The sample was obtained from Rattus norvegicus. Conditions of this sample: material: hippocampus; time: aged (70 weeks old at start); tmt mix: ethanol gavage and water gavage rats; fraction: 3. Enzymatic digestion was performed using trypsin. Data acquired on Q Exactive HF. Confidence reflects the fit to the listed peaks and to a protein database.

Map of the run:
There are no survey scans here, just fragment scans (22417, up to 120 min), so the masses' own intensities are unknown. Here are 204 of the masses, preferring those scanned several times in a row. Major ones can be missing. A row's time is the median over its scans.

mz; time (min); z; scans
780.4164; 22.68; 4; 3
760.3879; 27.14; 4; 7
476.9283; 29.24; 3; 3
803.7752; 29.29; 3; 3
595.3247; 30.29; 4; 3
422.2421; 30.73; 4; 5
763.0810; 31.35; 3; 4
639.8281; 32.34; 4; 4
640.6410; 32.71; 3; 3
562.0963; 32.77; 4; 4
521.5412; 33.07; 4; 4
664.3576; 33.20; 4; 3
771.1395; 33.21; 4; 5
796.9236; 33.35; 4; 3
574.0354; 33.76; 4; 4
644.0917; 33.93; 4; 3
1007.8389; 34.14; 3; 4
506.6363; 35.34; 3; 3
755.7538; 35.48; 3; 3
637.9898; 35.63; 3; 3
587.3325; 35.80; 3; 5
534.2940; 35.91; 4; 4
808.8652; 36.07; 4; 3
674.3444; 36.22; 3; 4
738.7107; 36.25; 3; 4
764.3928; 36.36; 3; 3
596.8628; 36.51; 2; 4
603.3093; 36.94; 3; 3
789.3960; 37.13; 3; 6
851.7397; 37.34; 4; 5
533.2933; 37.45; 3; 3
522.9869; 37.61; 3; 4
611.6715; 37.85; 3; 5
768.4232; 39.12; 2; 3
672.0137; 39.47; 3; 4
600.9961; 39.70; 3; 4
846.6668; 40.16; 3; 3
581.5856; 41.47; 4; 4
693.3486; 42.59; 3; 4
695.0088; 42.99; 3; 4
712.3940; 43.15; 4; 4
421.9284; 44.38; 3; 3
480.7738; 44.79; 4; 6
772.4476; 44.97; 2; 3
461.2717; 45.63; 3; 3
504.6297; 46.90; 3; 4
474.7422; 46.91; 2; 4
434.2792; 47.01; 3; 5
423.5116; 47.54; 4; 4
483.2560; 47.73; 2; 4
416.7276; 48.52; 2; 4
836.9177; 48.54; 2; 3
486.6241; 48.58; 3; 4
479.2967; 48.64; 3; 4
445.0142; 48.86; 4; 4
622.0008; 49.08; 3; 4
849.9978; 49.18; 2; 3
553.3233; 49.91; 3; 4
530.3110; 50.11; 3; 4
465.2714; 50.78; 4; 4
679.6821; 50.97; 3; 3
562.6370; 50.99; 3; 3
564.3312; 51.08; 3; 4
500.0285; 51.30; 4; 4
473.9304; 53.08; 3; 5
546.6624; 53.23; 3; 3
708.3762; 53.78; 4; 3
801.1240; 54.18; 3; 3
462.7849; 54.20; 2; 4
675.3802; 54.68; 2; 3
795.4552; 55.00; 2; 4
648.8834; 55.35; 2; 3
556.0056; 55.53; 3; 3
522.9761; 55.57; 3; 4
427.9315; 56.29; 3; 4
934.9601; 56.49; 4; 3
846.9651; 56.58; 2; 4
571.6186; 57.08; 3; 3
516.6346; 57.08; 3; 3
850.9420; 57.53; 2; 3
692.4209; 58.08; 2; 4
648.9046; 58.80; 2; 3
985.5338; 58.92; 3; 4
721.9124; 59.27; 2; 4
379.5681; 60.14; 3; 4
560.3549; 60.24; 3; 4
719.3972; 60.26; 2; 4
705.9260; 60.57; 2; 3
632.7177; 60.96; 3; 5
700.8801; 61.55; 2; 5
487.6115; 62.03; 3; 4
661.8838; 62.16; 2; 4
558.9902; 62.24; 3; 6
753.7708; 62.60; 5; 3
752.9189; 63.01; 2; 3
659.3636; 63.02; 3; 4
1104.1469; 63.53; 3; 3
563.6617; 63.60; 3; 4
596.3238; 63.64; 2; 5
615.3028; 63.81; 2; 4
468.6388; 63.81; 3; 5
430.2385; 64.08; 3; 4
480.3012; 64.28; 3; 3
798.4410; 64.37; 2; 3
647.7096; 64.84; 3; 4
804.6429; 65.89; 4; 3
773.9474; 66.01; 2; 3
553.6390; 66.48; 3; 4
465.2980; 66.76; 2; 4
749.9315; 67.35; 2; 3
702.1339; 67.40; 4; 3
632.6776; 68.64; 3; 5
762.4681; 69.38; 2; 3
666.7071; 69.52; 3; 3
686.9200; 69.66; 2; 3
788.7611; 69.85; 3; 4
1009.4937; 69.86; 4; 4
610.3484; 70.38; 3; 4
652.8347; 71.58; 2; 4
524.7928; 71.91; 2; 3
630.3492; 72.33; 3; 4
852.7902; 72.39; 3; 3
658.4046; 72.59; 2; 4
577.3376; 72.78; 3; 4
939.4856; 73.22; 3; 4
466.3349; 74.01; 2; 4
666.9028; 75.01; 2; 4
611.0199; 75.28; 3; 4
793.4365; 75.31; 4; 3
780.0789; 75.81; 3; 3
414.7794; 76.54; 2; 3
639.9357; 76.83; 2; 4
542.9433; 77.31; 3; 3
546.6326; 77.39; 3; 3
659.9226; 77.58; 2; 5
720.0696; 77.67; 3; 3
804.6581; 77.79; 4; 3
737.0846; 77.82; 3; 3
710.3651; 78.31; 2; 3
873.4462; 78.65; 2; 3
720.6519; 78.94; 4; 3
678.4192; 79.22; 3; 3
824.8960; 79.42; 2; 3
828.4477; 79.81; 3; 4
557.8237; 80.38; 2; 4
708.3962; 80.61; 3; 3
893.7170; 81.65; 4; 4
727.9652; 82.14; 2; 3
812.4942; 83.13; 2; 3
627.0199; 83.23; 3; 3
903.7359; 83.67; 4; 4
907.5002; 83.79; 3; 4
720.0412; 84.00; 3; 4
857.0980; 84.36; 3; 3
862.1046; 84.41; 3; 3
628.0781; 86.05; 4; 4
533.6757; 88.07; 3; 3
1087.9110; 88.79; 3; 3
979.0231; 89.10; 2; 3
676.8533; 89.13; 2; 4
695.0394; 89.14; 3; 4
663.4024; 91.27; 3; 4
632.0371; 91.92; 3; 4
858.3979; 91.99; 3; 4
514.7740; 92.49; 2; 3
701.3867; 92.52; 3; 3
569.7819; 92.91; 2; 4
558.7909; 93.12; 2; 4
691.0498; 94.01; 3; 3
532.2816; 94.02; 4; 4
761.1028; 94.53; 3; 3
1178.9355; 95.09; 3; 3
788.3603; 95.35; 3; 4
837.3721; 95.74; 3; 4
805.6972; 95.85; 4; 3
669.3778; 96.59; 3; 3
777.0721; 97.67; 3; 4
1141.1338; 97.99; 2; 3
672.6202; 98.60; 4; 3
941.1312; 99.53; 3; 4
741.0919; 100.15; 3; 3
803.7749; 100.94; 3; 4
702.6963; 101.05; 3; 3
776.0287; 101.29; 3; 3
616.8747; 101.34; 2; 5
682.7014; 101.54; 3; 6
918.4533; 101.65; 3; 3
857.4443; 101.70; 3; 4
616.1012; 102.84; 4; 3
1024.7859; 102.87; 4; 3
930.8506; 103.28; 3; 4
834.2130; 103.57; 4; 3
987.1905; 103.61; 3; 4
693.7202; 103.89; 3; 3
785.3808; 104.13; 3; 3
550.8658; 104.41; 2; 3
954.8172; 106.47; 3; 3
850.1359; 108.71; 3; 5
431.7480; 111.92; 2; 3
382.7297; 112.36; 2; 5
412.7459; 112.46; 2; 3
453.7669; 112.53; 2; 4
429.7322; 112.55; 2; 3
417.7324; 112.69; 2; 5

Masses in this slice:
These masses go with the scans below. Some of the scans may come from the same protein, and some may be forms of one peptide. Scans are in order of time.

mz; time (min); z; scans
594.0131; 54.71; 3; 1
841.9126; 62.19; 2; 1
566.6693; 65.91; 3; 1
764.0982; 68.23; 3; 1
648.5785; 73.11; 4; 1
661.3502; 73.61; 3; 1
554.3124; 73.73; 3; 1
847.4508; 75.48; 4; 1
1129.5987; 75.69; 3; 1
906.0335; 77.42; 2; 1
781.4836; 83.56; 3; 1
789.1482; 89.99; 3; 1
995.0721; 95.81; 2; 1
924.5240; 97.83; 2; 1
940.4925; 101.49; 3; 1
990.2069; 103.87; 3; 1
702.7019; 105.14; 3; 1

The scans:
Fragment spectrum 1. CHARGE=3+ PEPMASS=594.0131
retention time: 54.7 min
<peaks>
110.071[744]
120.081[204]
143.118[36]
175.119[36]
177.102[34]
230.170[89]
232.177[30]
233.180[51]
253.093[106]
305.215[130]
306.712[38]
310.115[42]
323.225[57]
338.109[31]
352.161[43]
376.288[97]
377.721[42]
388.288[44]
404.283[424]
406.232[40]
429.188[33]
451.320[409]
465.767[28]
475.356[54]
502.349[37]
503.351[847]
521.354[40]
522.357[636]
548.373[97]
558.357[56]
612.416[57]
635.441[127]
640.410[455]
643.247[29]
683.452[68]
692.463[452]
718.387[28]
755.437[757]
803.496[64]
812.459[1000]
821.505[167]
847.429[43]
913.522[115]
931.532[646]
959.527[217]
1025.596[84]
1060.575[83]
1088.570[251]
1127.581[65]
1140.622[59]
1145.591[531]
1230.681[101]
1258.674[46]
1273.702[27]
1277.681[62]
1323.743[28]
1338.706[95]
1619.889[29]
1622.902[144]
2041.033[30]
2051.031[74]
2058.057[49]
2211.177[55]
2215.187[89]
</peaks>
Candidate: (tmtpro)-VVHDGFEGLAK(tmtpro) - 99%
Protein: ATP-dependent 6-phosphofructokinase, muscle type (Pfkm, P47858) (or a close relative)
Matched peaks:
  812.459 b5
  503.351 b2
  755.437 b4
  110.071 Imm-H
  931.532 a6
  522.357 y2
  1145.591 b8
  640.410 b3
  692.463 y4
  404.283 b1
  451.320 y1
  1088.570 b7
  959.527 b6
  120.081 Imm-F
  821.505 y5
  305.215 cleaved tag
  635.441 y3
  253.093 int. HD
  1230.681 a9
  376.288 a1
  1025.596 y7
  1060.575 a7
  1127.581 b8-H2O
  803.496 y5-H2O
  1277.681 y9
  1140.622 y8
  612.416 a3
  475.356 a2
  1258.674 b9
  352.161 int. VHD
  310.115 int. HDG

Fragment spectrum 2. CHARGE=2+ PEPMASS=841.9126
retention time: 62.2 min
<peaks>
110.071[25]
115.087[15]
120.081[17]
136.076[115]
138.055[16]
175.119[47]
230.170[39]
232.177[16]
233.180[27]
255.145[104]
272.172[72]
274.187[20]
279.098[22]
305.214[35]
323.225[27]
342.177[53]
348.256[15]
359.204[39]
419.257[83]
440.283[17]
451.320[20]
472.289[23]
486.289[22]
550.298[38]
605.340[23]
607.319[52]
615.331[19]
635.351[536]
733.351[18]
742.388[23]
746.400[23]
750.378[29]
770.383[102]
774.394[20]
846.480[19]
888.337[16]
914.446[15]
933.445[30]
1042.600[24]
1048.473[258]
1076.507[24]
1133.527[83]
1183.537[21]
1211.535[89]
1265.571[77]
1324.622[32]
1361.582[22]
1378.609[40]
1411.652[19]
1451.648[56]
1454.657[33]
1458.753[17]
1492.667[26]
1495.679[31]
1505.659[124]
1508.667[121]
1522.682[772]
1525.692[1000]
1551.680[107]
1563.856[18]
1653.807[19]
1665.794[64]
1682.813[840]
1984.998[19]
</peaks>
Candidate: (tmtpro)-NMGYYDYISPR - 99%
Protein: 2-oxoglutarate dehydrogenase-like, mitochondrial (Ogdhl, D3ZQD3)
Matched peaks:
  1682.813 parent
  635.351 y5
  1048.473 b6
  136.076 Imm-Y
  255.145 y2-NH3
  770.383 b4
  1211.535 b7
  419.257 b1
  1133.527 y9
  272.172 y2
  342.177 y3-NH3
  607.319 b3
  175.119 y1
  359.204 y3
  550.298 b2
  305.214 cleaved tag
  1324.622 b8
  933.445 b5
  750.378 y6
  1076.507 y8
  472.289 y4
  742.388 a4
  1183.537 a7
  1411.652 b9
  733.351 y6-NH3

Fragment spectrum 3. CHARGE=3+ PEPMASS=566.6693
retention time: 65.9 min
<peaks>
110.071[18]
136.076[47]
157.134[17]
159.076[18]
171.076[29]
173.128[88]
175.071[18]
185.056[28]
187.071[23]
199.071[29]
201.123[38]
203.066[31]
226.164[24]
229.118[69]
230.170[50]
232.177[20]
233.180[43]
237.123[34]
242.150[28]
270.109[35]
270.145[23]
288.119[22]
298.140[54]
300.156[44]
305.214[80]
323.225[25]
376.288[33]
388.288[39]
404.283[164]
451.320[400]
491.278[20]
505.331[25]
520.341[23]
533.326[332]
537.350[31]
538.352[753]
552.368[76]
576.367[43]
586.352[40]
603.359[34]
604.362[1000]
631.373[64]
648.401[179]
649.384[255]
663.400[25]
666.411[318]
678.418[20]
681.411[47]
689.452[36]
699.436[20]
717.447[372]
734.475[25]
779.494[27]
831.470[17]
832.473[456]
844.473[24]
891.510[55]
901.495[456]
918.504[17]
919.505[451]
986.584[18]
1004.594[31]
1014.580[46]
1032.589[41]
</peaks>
Candidate: (tmtpro)-VEALDSLQSK(tmtpro) - 99%
Protein: Mitofusin-2 (Mfn2, Q8R500)
Matched peaks:
  604.362 b3
  538.352 y2
  901.495 b6-H2O
  832.473 b5
  919.505 b6
  451.320 y1
  717.447 b4
  533.326 b2
  666.411 y3
  649.384 y3-NH3
  648.401 y3-H2O
  404.283 b1
  173.128 int. SL-CO
  305.214 cleaved tag
  229.118 int. LD
  891.510 a6
  1014.580 b7-H2O
  300.156 int. ALD
  576.367 a3
  1032.589 b7
  586.352 b3-H2O
  201.123 int. SL
  689.452 a4
  376.288 a1
  1004.594 a7
  203.066 int. DS
  185.056 int. DS-H2O
  242.150 int. LQ
  779.494 y4
  505.331 a2
  226.164 y1++
  520.341 y2-H2O
  491.278 y6++
  699.436 b4-H2O
  175.071 int. DS-CO

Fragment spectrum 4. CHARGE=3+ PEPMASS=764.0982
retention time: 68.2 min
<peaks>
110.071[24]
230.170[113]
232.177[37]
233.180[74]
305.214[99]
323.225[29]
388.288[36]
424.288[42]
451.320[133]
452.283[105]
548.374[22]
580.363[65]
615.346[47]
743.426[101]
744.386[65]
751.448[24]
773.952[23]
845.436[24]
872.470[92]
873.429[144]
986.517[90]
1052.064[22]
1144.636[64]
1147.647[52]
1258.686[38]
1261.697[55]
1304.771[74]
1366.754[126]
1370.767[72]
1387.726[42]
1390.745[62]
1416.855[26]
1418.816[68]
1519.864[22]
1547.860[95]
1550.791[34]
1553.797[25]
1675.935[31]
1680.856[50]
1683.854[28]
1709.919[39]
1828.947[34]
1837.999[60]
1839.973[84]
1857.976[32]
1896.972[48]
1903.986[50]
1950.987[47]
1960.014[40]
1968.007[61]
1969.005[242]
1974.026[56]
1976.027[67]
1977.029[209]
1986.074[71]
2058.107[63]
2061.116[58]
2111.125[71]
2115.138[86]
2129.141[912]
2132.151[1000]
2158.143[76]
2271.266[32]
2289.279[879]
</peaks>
Candidate: (tmtpro)-FYEEIK(tmtpro)EYEK(tmtpro) - 99%
Protein: G protein-coupled receptor kinase 3 (Grk3, P26819)
Matched peaks:
  873.429 b4
  451.320 y1
  452.283 b1
  743.426 y3
  305.214 cleaved tag
  1547.860 b7
  872.470 y4
  986.517 b5
  1839.973 b9
  1304.771 y5
  1418.816 b6
  580.363 y2
  744.386 b3
  615.346 b2
  424.288 a1
  1675.935 y8
  845.436 a4
  773.952 y7++
  1519.864 a7

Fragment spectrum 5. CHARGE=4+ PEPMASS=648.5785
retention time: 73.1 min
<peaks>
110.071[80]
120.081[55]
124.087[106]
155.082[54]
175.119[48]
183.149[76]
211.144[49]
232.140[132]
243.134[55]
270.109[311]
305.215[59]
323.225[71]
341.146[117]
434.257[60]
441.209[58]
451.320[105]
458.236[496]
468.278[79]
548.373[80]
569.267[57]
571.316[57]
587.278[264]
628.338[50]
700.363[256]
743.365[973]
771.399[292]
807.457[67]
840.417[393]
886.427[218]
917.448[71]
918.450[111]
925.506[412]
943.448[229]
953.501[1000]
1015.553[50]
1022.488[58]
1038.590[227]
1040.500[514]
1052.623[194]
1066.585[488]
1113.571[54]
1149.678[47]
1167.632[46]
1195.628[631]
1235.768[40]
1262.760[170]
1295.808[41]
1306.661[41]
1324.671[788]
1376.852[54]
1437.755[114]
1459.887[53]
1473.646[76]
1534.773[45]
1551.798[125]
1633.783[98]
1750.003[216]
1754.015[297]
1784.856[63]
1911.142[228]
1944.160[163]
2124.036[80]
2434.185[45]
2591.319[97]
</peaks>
Candidate: (tmtpro)-EHGDPLIEELNPGDALEPEGR - 99%
Protein: Cartilage acidic protein 1 (Crtac1, A0A096MJG4)
Matched peaks:
  953.501 b6
  743.365 b4
  1324.671 b9
  1195.628 b8
  1040.500 y10
  458.236 y4
  1066.585 b7
  925.506 a6
  840.417 b5
  270.109 int. GDP
  771.399 y7
  587.278 y5
  700.363 y6
  943.448 y9
  1038.590 a7
  886.427 y8
  232.140 y2
  1551.798 b11
  341.146 int. PGDA
  1437.755 b10
  110.071 Imm-H
  183.149 int. PL-CO
  434.257 b1
  305.215 cleaved tag
  441.209 y4-NH3
  1022.488 y10-H2O
  571.316 b2
  569.267 y5-H2O
  243.134 int. IE
  155.082 int. PG
  628.338 b3
  211.144 int. PL
  175.119 y1
  1167.632 a8
  1534.773 b11-NH3
  1306.661 b9-H2O

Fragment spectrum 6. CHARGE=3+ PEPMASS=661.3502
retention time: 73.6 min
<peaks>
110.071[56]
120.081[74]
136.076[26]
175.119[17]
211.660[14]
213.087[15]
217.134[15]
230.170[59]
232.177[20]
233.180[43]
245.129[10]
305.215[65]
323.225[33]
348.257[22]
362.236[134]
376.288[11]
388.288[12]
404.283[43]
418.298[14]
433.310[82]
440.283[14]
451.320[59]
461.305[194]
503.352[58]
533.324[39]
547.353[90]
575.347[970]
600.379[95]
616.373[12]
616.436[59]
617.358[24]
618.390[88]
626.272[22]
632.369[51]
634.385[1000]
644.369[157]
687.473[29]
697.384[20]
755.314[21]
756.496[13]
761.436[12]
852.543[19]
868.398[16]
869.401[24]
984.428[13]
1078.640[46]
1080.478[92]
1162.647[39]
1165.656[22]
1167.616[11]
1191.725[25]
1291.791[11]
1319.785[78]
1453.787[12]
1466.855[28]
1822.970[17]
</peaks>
Candidate: (tmtpro)-VVLASQPDLEC(cam)GFSR - 90%
Protein: Cleavage and polyadenylation specificity factor subunit 2 (Cpsf2, A0A0G2KA08)
Matched peaks:
  1080.478 y9
  120.081 Imm-F
  305.215 cleaved tag
  616.436 b3
  503.352 b2
  404.283 b1
  687.473 b4
  626.272 y5
  755.314 y6
  175.119 y1
  868.398 y7
  756.496 b5-H2O
  376.288 a1

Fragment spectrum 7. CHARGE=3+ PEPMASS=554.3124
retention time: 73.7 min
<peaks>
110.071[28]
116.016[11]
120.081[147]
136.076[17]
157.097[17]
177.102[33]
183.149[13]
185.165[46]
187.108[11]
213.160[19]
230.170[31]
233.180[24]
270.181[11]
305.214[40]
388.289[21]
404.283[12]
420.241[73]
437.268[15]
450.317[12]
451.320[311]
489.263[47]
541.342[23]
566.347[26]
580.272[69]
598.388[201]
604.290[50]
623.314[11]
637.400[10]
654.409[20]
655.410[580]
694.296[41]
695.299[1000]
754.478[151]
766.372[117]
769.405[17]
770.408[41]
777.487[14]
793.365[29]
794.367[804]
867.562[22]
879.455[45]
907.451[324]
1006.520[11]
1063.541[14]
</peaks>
Candidate: (tmtpro)-DC(cam)DVLVGFK(tmtpro) - 99%
Protein: Serine incorporator 3 (Serinc3, Q5U2V2)
Matched peaks:
  695.299 b3
  794.367 b4
  655.410 y3
  907.451 b5
  451.320 y1
  598.388 y2
  754.478 y4
  120.081 Imm-F
  766.372 a4
  420.241 b1
  580.272 b2
  185.165 int. VL-CO
  879.455 a5
  305.214 cleaved tag
  867.562 y5
  213.160 int. VL
  157.097 int. VG
  1063.541 b7
  1006.520 b6
  270.181 int. LVG
  637.400 y3-H2O

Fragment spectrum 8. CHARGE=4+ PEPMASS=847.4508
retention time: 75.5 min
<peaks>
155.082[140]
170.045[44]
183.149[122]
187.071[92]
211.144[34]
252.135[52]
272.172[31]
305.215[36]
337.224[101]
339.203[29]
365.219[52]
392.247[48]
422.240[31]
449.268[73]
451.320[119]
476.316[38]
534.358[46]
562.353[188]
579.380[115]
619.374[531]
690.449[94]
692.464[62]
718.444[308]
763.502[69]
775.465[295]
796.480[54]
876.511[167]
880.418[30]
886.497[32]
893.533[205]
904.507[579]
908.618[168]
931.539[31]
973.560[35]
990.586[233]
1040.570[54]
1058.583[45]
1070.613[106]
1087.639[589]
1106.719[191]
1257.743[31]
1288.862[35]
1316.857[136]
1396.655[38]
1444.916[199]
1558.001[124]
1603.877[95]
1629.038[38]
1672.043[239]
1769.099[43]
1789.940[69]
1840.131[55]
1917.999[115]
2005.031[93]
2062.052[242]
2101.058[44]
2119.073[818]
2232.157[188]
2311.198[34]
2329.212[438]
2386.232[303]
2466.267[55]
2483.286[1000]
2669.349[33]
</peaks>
Candidate: (tmtpro)-SGLGVGEPGPLGGSGAGESQMGLPPPPASLRPR - 99%
Protein: PDZ domain-containing protein GIPC1 (Gipc1, Q9Z254)
Matched peaks:
  2483.286 y26
  2119.073 y22
  1087.639 y10
  904.507 b7
  619.374 b4
  2329.212 y24
  718.444 b5
  2386.232 y25
  775.465 b6
  2062.052 y21
  990.586 y9
  893.533 y8
  562.353 b3
  2232.157 y23
  876.511 y8-NH3
  155.082 int. PG
  183.149 int. PL-CO
  1917.999 y19
  1070.613 y10-NH3
  1603.877 y15
  690.449 a5
  2005.031 y20
  187.071 int. GE
  449.268 b2
  1789.940 y17
  2466.267 y26-NH3
  796.480 y7
  1040.570 b9-H2O
  252.135 int. PGP
  365.219 int. PGPL
  392.247 b1
  534.358 a3
  1058.583 b9
  2101.058 y22-H2O
  305.215 cleaved tag
  973.560 y9-NH3
  2311.198 y24-H2O
  211.144 int. PL
  2669.349 y28
  886.497 b7-H2O
  272.172 y2
  1257.743 y12
  422.240 int. PGPLG

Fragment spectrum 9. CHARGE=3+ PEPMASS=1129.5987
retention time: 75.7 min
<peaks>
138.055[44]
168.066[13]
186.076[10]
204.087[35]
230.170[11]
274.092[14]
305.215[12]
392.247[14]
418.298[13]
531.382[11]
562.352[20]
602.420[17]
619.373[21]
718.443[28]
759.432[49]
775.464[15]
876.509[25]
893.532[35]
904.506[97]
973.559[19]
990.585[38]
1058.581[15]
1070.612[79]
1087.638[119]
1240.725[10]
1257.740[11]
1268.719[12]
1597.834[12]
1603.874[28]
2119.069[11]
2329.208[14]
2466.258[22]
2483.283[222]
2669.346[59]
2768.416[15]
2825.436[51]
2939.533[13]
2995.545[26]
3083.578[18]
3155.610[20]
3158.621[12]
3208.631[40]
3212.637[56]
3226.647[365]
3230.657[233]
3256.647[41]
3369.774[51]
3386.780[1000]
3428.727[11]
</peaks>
The same neutral mass as scan 8, at another charge and at about the same time. Shared peaks include scan 8's y9, y10, y12, y15, y22, y24, y26 and y28.
Candidate: (tmtpro)-SGLGVGEPGPLGGSGAGESQMGLPPPPASLRPR - 90%
Protein: PDZ domain-containing protein GIPC1 (Gipc1, Q9Z254)
Matched peaks:
  3386.780 parent
  2483.283 y26
  1087.638 y10
  904.506 b7
  1070.612 y10-NH3
  2669.346 y28
  2825.436 y30
  990.585 y9
  893.532 y8
  718.443 b5
  1603.874 y15
  2995.545 y32
  876.509 y8-NH3
  2466.258 y26-NH3
  619.373 b4
  562.352 b3
  973.559 y9-NH3
  2768.416 y29
  775.464 b6
  1058.581 b9
  2329.208 y24
  392.247 b1
  1268.719 b11
  305.215 cleaved tag
  2119.069 y22
  1257.740 y12
  1240.725 y12-NH3

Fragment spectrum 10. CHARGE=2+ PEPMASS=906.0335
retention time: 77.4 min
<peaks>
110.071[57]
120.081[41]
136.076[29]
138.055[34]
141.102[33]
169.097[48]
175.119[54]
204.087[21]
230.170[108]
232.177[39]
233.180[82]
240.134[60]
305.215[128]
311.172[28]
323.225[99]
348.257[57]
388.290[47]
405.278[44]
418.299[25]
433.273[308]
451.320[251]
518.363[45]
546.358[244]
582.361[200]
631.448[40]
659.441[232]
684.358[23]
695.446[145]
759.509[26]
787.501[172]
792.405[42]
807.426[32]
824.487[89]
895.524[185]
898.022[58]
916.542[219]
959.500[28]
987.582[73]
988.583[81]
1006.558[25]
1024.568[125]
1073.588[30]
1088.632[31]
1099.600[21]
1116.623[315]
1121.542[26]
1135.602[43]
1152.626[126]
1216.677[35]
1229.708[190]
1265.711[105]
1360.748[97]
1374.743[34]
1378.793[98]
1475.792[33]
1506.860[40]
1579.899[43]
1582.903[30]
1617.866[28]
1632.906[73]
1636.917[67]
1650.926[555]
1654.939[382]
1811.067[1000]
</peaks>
Candidate: (tmtpro)-QLLQEAEIMK(tmtpro) - 99%
Protein: Melanoma inhibitory activity protein 2 (Mia2, A0A8I5ZSK4)
Matched peaks:
  1811.067 parent
  1116.623 b7
  433.273 b1
  451.320 y1
  546.358 b2
  659.441 b3
  916.542 b5
  582.361 y2
  1229.708 b8
  895.524 y5
  787.501 b4
  695.446 y3
  305.215 cleaved tag
  1152.626 y7
  1024.568 y6
  1265.711 y8
  1378.793 y9
  1360.748 b9
  824.487 y4
  988.583 b6 isotope
  987.582 b6
  518.363 a2
  405.278 a1
  1135.602 y7-NH3
  631.448 a3
  1088.632 a7
  759.509 a4
  1006.558 y6-H2O
  1099.600 b7-NH3

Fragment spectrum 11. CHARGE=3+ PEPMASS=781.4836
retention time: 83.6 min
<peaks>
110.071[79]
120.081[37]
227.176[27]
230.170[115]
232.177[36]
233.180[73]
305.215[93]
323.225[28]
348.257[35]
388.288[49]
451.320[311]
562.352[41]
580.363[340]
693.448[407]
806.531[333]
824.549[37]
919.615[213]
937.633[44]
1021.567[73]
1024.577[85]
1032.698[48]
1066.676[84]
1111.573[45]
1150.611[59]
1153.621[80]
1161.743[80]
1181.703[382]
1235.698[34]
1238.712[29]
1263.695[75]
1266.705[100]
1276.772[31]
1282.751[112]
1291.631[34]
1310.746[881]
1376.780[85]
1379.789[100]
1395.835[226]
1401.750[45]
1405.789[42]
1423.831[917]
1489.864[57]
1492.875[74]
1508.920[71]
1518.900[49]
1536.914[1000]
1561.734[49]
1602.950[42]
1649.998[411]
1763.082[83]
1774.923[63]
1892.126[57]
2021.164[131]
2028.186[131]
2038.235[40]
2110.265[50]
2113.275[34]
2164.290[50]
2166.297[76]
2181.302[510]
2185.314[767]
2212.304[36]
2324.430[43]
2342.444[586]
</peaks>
Candidate: (tmtpro)-SK(tmtpro)LEDEILLLEK(tmtpro) - 99%
Protein: Melanoma inhibitory activity protein 2 (Mia2, A0A8I5ZSK4)
Matched peaks:
  1536.914 b8
  1423.831 b7
  1310.746 b6
  2342.444 parent
  1649.998 b9
  693.448 y3
  1181.703 b5
  580.363 y2
  806.531 y4
  451.320 y1
  1395.835 a7
  919.615 y5
  1282.751 a6
  305.215 cleaved tag
  1066.676 b4
  1763.082 b10
  1161.743 y7
  1508.920 a8
  1892.126 b11
  1518.900 y10
  1032.698 y6
  937.633 b3
  562.352 y2-H2O
  824.549 b2
  1276.772 y8
  227.176 int. IL

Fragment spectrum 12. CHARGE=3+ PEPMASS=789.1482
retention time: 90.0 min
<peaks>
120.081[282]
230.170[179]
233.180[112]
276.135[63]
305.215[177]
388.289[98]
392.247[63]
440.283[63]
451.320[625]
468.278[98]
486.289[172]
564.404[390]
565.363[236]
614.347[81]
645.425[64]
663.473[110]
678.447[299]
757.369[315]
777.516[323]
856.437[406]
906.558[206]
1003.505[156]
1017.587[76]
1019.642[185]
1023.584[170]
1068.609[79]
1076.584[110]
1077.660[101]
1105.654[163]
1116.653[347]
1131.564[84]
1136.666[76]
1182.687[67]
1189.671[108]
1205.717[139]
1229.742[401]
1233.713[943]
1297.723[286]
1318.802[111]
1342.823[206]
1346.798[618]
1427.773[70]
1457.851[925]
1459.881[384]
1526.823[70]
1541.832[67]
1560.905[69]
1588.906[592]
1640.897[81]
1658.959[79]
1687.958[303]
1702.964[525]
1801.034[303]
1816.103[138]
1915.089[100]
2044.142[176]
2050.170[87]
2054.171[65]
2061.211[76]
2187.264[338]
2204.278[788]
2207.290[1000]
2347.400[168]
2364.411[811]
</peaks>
Candidate: not identified

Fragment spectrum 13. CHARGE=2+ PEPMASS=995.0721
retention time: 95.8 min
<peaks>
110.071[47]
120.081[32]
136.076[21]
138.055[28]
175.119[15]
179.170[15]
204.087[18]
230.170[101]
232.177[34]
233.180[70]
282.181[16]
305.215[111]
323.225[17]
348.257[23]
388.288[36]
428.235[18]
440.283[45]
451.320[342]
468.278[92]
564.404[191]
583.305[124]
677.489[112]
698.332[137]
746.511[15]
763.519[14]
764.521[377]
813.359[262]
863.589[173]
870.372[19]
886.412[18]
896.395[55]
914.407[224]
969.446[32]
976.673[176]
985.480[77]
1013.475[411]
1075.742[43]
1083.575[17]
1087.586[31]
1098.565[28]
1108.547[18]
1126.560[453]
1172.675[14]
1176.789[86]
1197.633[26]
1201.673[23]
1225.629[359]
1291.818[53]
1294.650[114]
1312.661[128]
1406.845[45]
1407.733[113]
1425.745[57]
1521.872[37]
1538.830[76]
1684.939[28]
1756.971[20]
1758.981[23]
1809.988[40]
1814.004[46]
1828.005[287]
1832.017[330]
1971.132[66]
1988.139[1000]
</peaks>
Candidate: (tmtpro)-YDDDTVLVSLLK(tmtpro) - 99%
Protein: Ubiquitin-like modifier-activating enzyme ATG7 (Atg7, Q641Y5)
Matched peaks:
  1126.560 b7
  1013.475 b6
  764.521 y4
  1225.629 b8
  451.320 y1
  813.359 b4
  914.407 b5
  564.404 y2
  976.673 y6
  863.589 y5
  698.332 b3
  1312.661 b9
  583.305 b2
  1294.650 b9-H2O
  1407.733 b10-H2O
  677.489 y3
  305.215 cleaved tag
  468.278 b1
  1176.789 y8
  985.480 a6
  1538.830 b11
  1425.745 b10
  896.395 b5-H2O
  1291.818 y9
  440.283 a1
  1406.845 y10
  1075.742 y7
  1521.872 y11
  1098.565 a7
  1197.633 a8
  136.076 Imm-Y
  1108.547 b7-H2O
  886.412 a5
  746.511 y4-H2O

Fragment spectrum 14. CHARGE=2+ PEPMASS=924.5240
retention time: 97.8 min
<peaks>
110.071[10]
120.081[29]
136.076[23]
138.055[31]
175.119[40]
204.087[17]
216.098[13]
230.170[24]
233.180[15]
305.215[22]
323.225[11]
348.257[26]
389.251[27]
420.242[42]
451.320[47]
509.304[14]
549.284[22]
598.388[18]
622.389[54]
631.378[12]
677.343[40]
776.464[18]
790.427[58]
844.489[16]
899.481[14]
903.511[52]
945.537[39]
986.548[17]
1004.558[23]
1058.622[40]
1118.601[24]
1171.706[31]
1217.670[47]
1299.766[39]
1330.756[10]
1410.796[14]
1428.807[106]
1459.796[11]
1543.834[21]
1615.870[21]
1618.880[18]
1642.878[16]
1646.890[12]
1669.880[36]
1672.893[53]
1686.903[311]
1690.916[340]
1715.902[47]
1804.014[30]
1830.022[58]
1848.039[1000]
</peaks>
Candidate: (tmtpro)-DEQLLTNVLETLR - 99%
Protein: Cleavage and polyadenylation specificity factor subunit 2 (Cpsf2, A0A0G2KA08)
Matched peaks:
  1848.039 parent
  1428.807 y12
  790.427 b4
  903.511 b5
  1217.670 b8
  420.242 b1
  1058.622 y9
  175.119 y1
  677.343 b3
  945.537 y8
  1299.766 y11
  1171.706 y10
  389.251 y3
  1118.601 b7
  1004.558 b6
  305.215 cleaved tag
  549.284 b2
  986.548 b6-H2O
  844.489 y7
  1410.796 y12-H2O
  631.378 y5
  1459.796 b10
  1330.756 b9

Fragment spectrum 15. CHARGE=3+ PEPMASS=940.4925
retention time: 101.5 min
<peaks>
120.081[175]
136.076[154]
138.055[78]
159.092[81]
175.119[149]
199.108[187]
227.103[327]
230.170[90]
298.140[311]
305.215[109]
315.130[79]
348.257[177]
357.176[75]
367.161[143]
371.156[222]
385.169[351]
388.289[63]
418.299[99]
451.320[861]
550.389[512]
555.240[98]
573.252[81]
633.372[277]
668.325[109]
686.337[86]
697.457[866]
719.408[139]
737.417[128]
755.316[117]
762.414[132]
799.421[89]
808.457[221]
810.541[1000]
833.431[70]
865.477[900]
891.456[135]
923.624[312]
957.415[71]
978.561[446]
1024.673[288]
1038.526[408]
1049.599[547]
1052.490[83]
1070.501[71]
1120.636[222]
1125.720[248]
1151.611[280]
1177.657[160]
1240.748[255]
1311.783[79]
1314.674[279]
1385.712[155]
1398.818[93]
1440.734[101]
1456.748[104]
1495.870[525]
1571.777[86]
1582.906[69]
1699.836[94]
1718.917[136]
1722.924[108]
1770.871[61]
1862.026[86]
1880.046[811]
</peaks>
Candidate: (tmtpro)-LATM(ox)AGLAAGADAAYIFEEPFTIR - 99%
Protein: ATP-dependent 6-phosphofructokinase, muscle type (Pfkm, P47858)
Matched peaks:
  865.477 b6
  1049.599 b8
  978.561 b7
  1038.526 y8
  1151.611 y9
  1314.674 y10
  633.372 y5
  1120.636 b9
  808.457 b5
  120.081 Imm-F
  1177.657 b10
  1385.712 y11
  136.076 Imm-Y
  175.119 y1
  719.408 b4-H2O
  891.456 y7
  762.414 y6
  737.417 b4
  305.215 cleaved tag
  1456.748 y12
  418.299 b1
  1699.836 y15
  1571.777 y13
  315.130 int. AGAD
  1770.871 y16

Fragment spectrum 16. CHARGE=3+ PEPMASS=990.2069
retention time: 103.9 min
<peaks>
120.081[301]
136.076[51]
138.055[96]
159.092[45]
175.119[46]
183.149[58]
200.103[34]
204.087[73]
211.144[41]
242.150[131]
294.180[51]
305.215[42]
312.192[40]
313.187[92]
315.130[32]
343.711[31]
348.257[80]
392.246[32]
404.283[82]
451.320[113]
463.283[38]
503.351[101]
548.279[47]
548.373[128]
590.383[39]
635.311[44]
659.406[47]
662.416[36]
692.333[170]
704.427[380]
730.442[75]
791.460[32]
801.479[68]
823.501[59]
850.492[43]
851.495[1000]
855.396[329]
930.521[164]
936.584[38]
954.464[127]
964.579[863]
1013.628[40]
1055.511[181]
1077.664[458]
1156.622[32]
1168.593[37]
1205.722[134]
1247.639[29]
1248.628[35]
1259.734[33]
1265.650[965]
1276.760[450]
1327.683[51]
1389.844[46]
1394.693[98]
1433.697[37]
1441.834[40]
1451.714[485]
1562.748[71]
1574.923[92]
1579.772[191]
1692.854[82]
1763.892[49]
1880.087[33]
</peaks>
Candidate: (tmtpro)-VVSNFILQALQGEPLTVYGSGSQTR - 99%
Protein: UDP-glucuronic acid decarboxylase 1 (Uxs1, Q5PQX0)
Matched peaks:
  851.495 b5
  1265.650 y12
  964.579 b6
  1451.714 y14
  1077.664 b7
  1276.760 b9
  704.427 b4
  855.396 y8
  120.081 Imm-F
  1579.772 y15
  1055.511 y10
  692.333 y7
  1205.722 b8
  242.150 int. LQ
  954.464 y9
  503.351 b2
  1394.693 y13
  1574.923 b12
  313.187 int. LQA
  1692.854 y16
  404.283 b1
  1562.748 y15-NH3
  823.501 a5
  183.149 int. PL-CO
  294.180 int. PLT-H2O
  136.076 Imm-Y
  1763.892 y17
  548.279 y5
  175.119 y1
  1389.844 b10
  635.311 y6
  305.215 cleaved tag
  211.144 int. PL
  312.192 int. PLT
  590.383 b3
  936.584 a6
  1168.593 y11
  1433.697 y14-H2O
  1248.628 y12-NH3
  200.103 int. QA
  1259.734 b9-NH3
  315.130 int. QGE
  1247.639 y12-H2O

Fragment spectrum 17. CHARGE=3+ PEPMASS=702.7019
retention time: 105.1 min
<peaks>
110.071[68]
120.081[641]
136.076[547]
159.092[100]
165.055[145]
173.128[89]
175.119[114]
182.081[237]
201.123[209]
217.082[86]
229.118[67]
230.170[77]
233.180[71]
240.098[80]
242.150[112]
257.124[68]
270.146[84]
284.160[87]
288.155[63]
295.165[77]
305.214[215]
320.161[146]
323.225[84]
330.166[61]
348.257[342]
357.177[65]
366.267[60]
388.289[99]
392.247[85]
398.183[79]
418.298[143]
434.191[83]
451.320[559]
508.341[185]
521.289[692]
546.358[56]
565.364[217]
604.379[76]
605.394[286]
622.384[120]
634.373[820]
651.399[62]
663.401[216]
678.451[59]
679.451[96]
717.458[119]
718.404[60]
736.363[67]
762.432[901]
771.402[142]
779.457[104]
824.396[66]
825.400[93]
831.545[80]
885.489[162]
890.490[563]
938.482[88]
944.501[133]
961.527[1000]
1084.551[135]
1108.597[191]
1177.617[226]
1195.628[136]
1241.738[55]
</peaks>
Candidate: (tmtpro)-SELQQAFSVTSLTDLY - 99%
Protein: Beta-mannosidase (Manba, Q4FZV0)
Matched peaks:
  961.527 b6
  762.432 b4
  634.373 b3
  521.289 b2
  120.081 Imm-F
  890.490 b5
  136.076 Imm-Y
  182.081 y1
  1177.617 b8-H2O
  305.214 cleaved tag
  201.123 int. VT
  1108.597 b7
  1195.628 b8
  944.501 b6-NH3
  242.150 int. LQ
  173.128 int. VT-CO
  217.082 int. TD
  392.247 b1
  270.146 int. SVT-H2O
  295.165 y2
  257.124 int. QQ
  229.118 int. DL
  288.155 int. SVT
  330.166 int. LTD

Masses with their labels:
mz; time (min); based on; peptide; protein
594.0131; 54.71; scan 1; (tmtpro)-VVHDGFEGLAK(tmtpro); Pfkm (or a close relative)
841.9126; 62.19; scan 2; (tmtpro)-NMGYYDYISPR; Ogdhl
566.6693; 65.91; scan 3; (tmtpro)-VEALDSLQSK(tmtpro); Mfn2
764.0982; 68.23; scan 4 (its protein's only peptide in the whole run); (tmtpro)-FYEEIK(tmtpro)EYEK(tmtpro); Grk3 (rests on one peptide)
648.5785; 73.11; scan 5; (tmtpro)-EHGDPLIEELNPGDALEPEGR; Crtac1
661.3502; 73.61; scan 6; (tmtpro)-VVLASQPDLEC(cam)GFSR; Cpsf2
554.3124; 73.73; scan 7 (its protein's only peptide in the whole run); (tmtpro)-DC(cam)DVLVGFK(tmtpro); Serinc3 (rests on one peptide)
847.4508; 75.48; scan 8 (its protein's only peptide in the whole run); (tmtpro)-SGLGVGEPGPLGGSGAGESQMGLPPPPASLRPR; Gipc1 (rests on one peptide)
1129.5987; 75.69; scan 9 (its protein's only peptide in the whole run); (tmtpro)-SGLGVGEPGPLGGSGAGESQMGLPPPPASLRPR; Gipc1 (rests on one peptide)
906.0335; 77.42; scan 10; (tmtpro)-QLLQEAEIMK(tmtpro); Mia2
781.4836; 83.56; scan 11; (tmtpro)-SK(tmtpro)LEDEILLLEK(tmtpro); Mia2
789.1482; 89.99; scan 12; unlabelled; -
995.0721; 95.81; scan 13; (tmtpro)-YDDDTVLVSLLK(tmtpro); Atg7
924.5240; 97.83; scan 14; (tmtpro)-DEQLLTNVLETLR; Cpsf2
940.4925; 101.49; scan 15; (tmtpro)-LATM(ox)AGLAAGADAAYIFEEPFTIR; Pfkm
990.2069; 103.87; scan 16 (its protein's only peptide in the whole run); (tmtpro)-VVSNFILQALQGEPLTVYGSGSQTR; Uxs1 (rests on one peptide)
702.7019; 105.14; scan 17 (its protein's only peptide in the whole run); (tmtpro)-SELQQAFSVTSLTDLY; Manba (rests on one peptide)

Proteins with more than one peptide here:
- Scans 1 and 15: 2 peptides of ATP-dependent 6-phosphofructokinase, muscle type (Pfkm, P47858). These scans cover residues 435-445 and 580-603 of its 780 residues. 1 of the peptides could also come from a close relative.
- Scans 6 and 14: 2 peptides of Cleavage and polyadenylation specificity factor subunit 2 (Cpsf2, A0A0G2KA08). These scans cover residues 234-246 and 343-357 of its 800 residues.
- Scans 10 and 11: 2 peptides of Melanoma inhibitory activity protein 2 (Mia2, A0A8I5ZSK4). These scans cover residues 743-754 and 828-837 of its 1405 residues.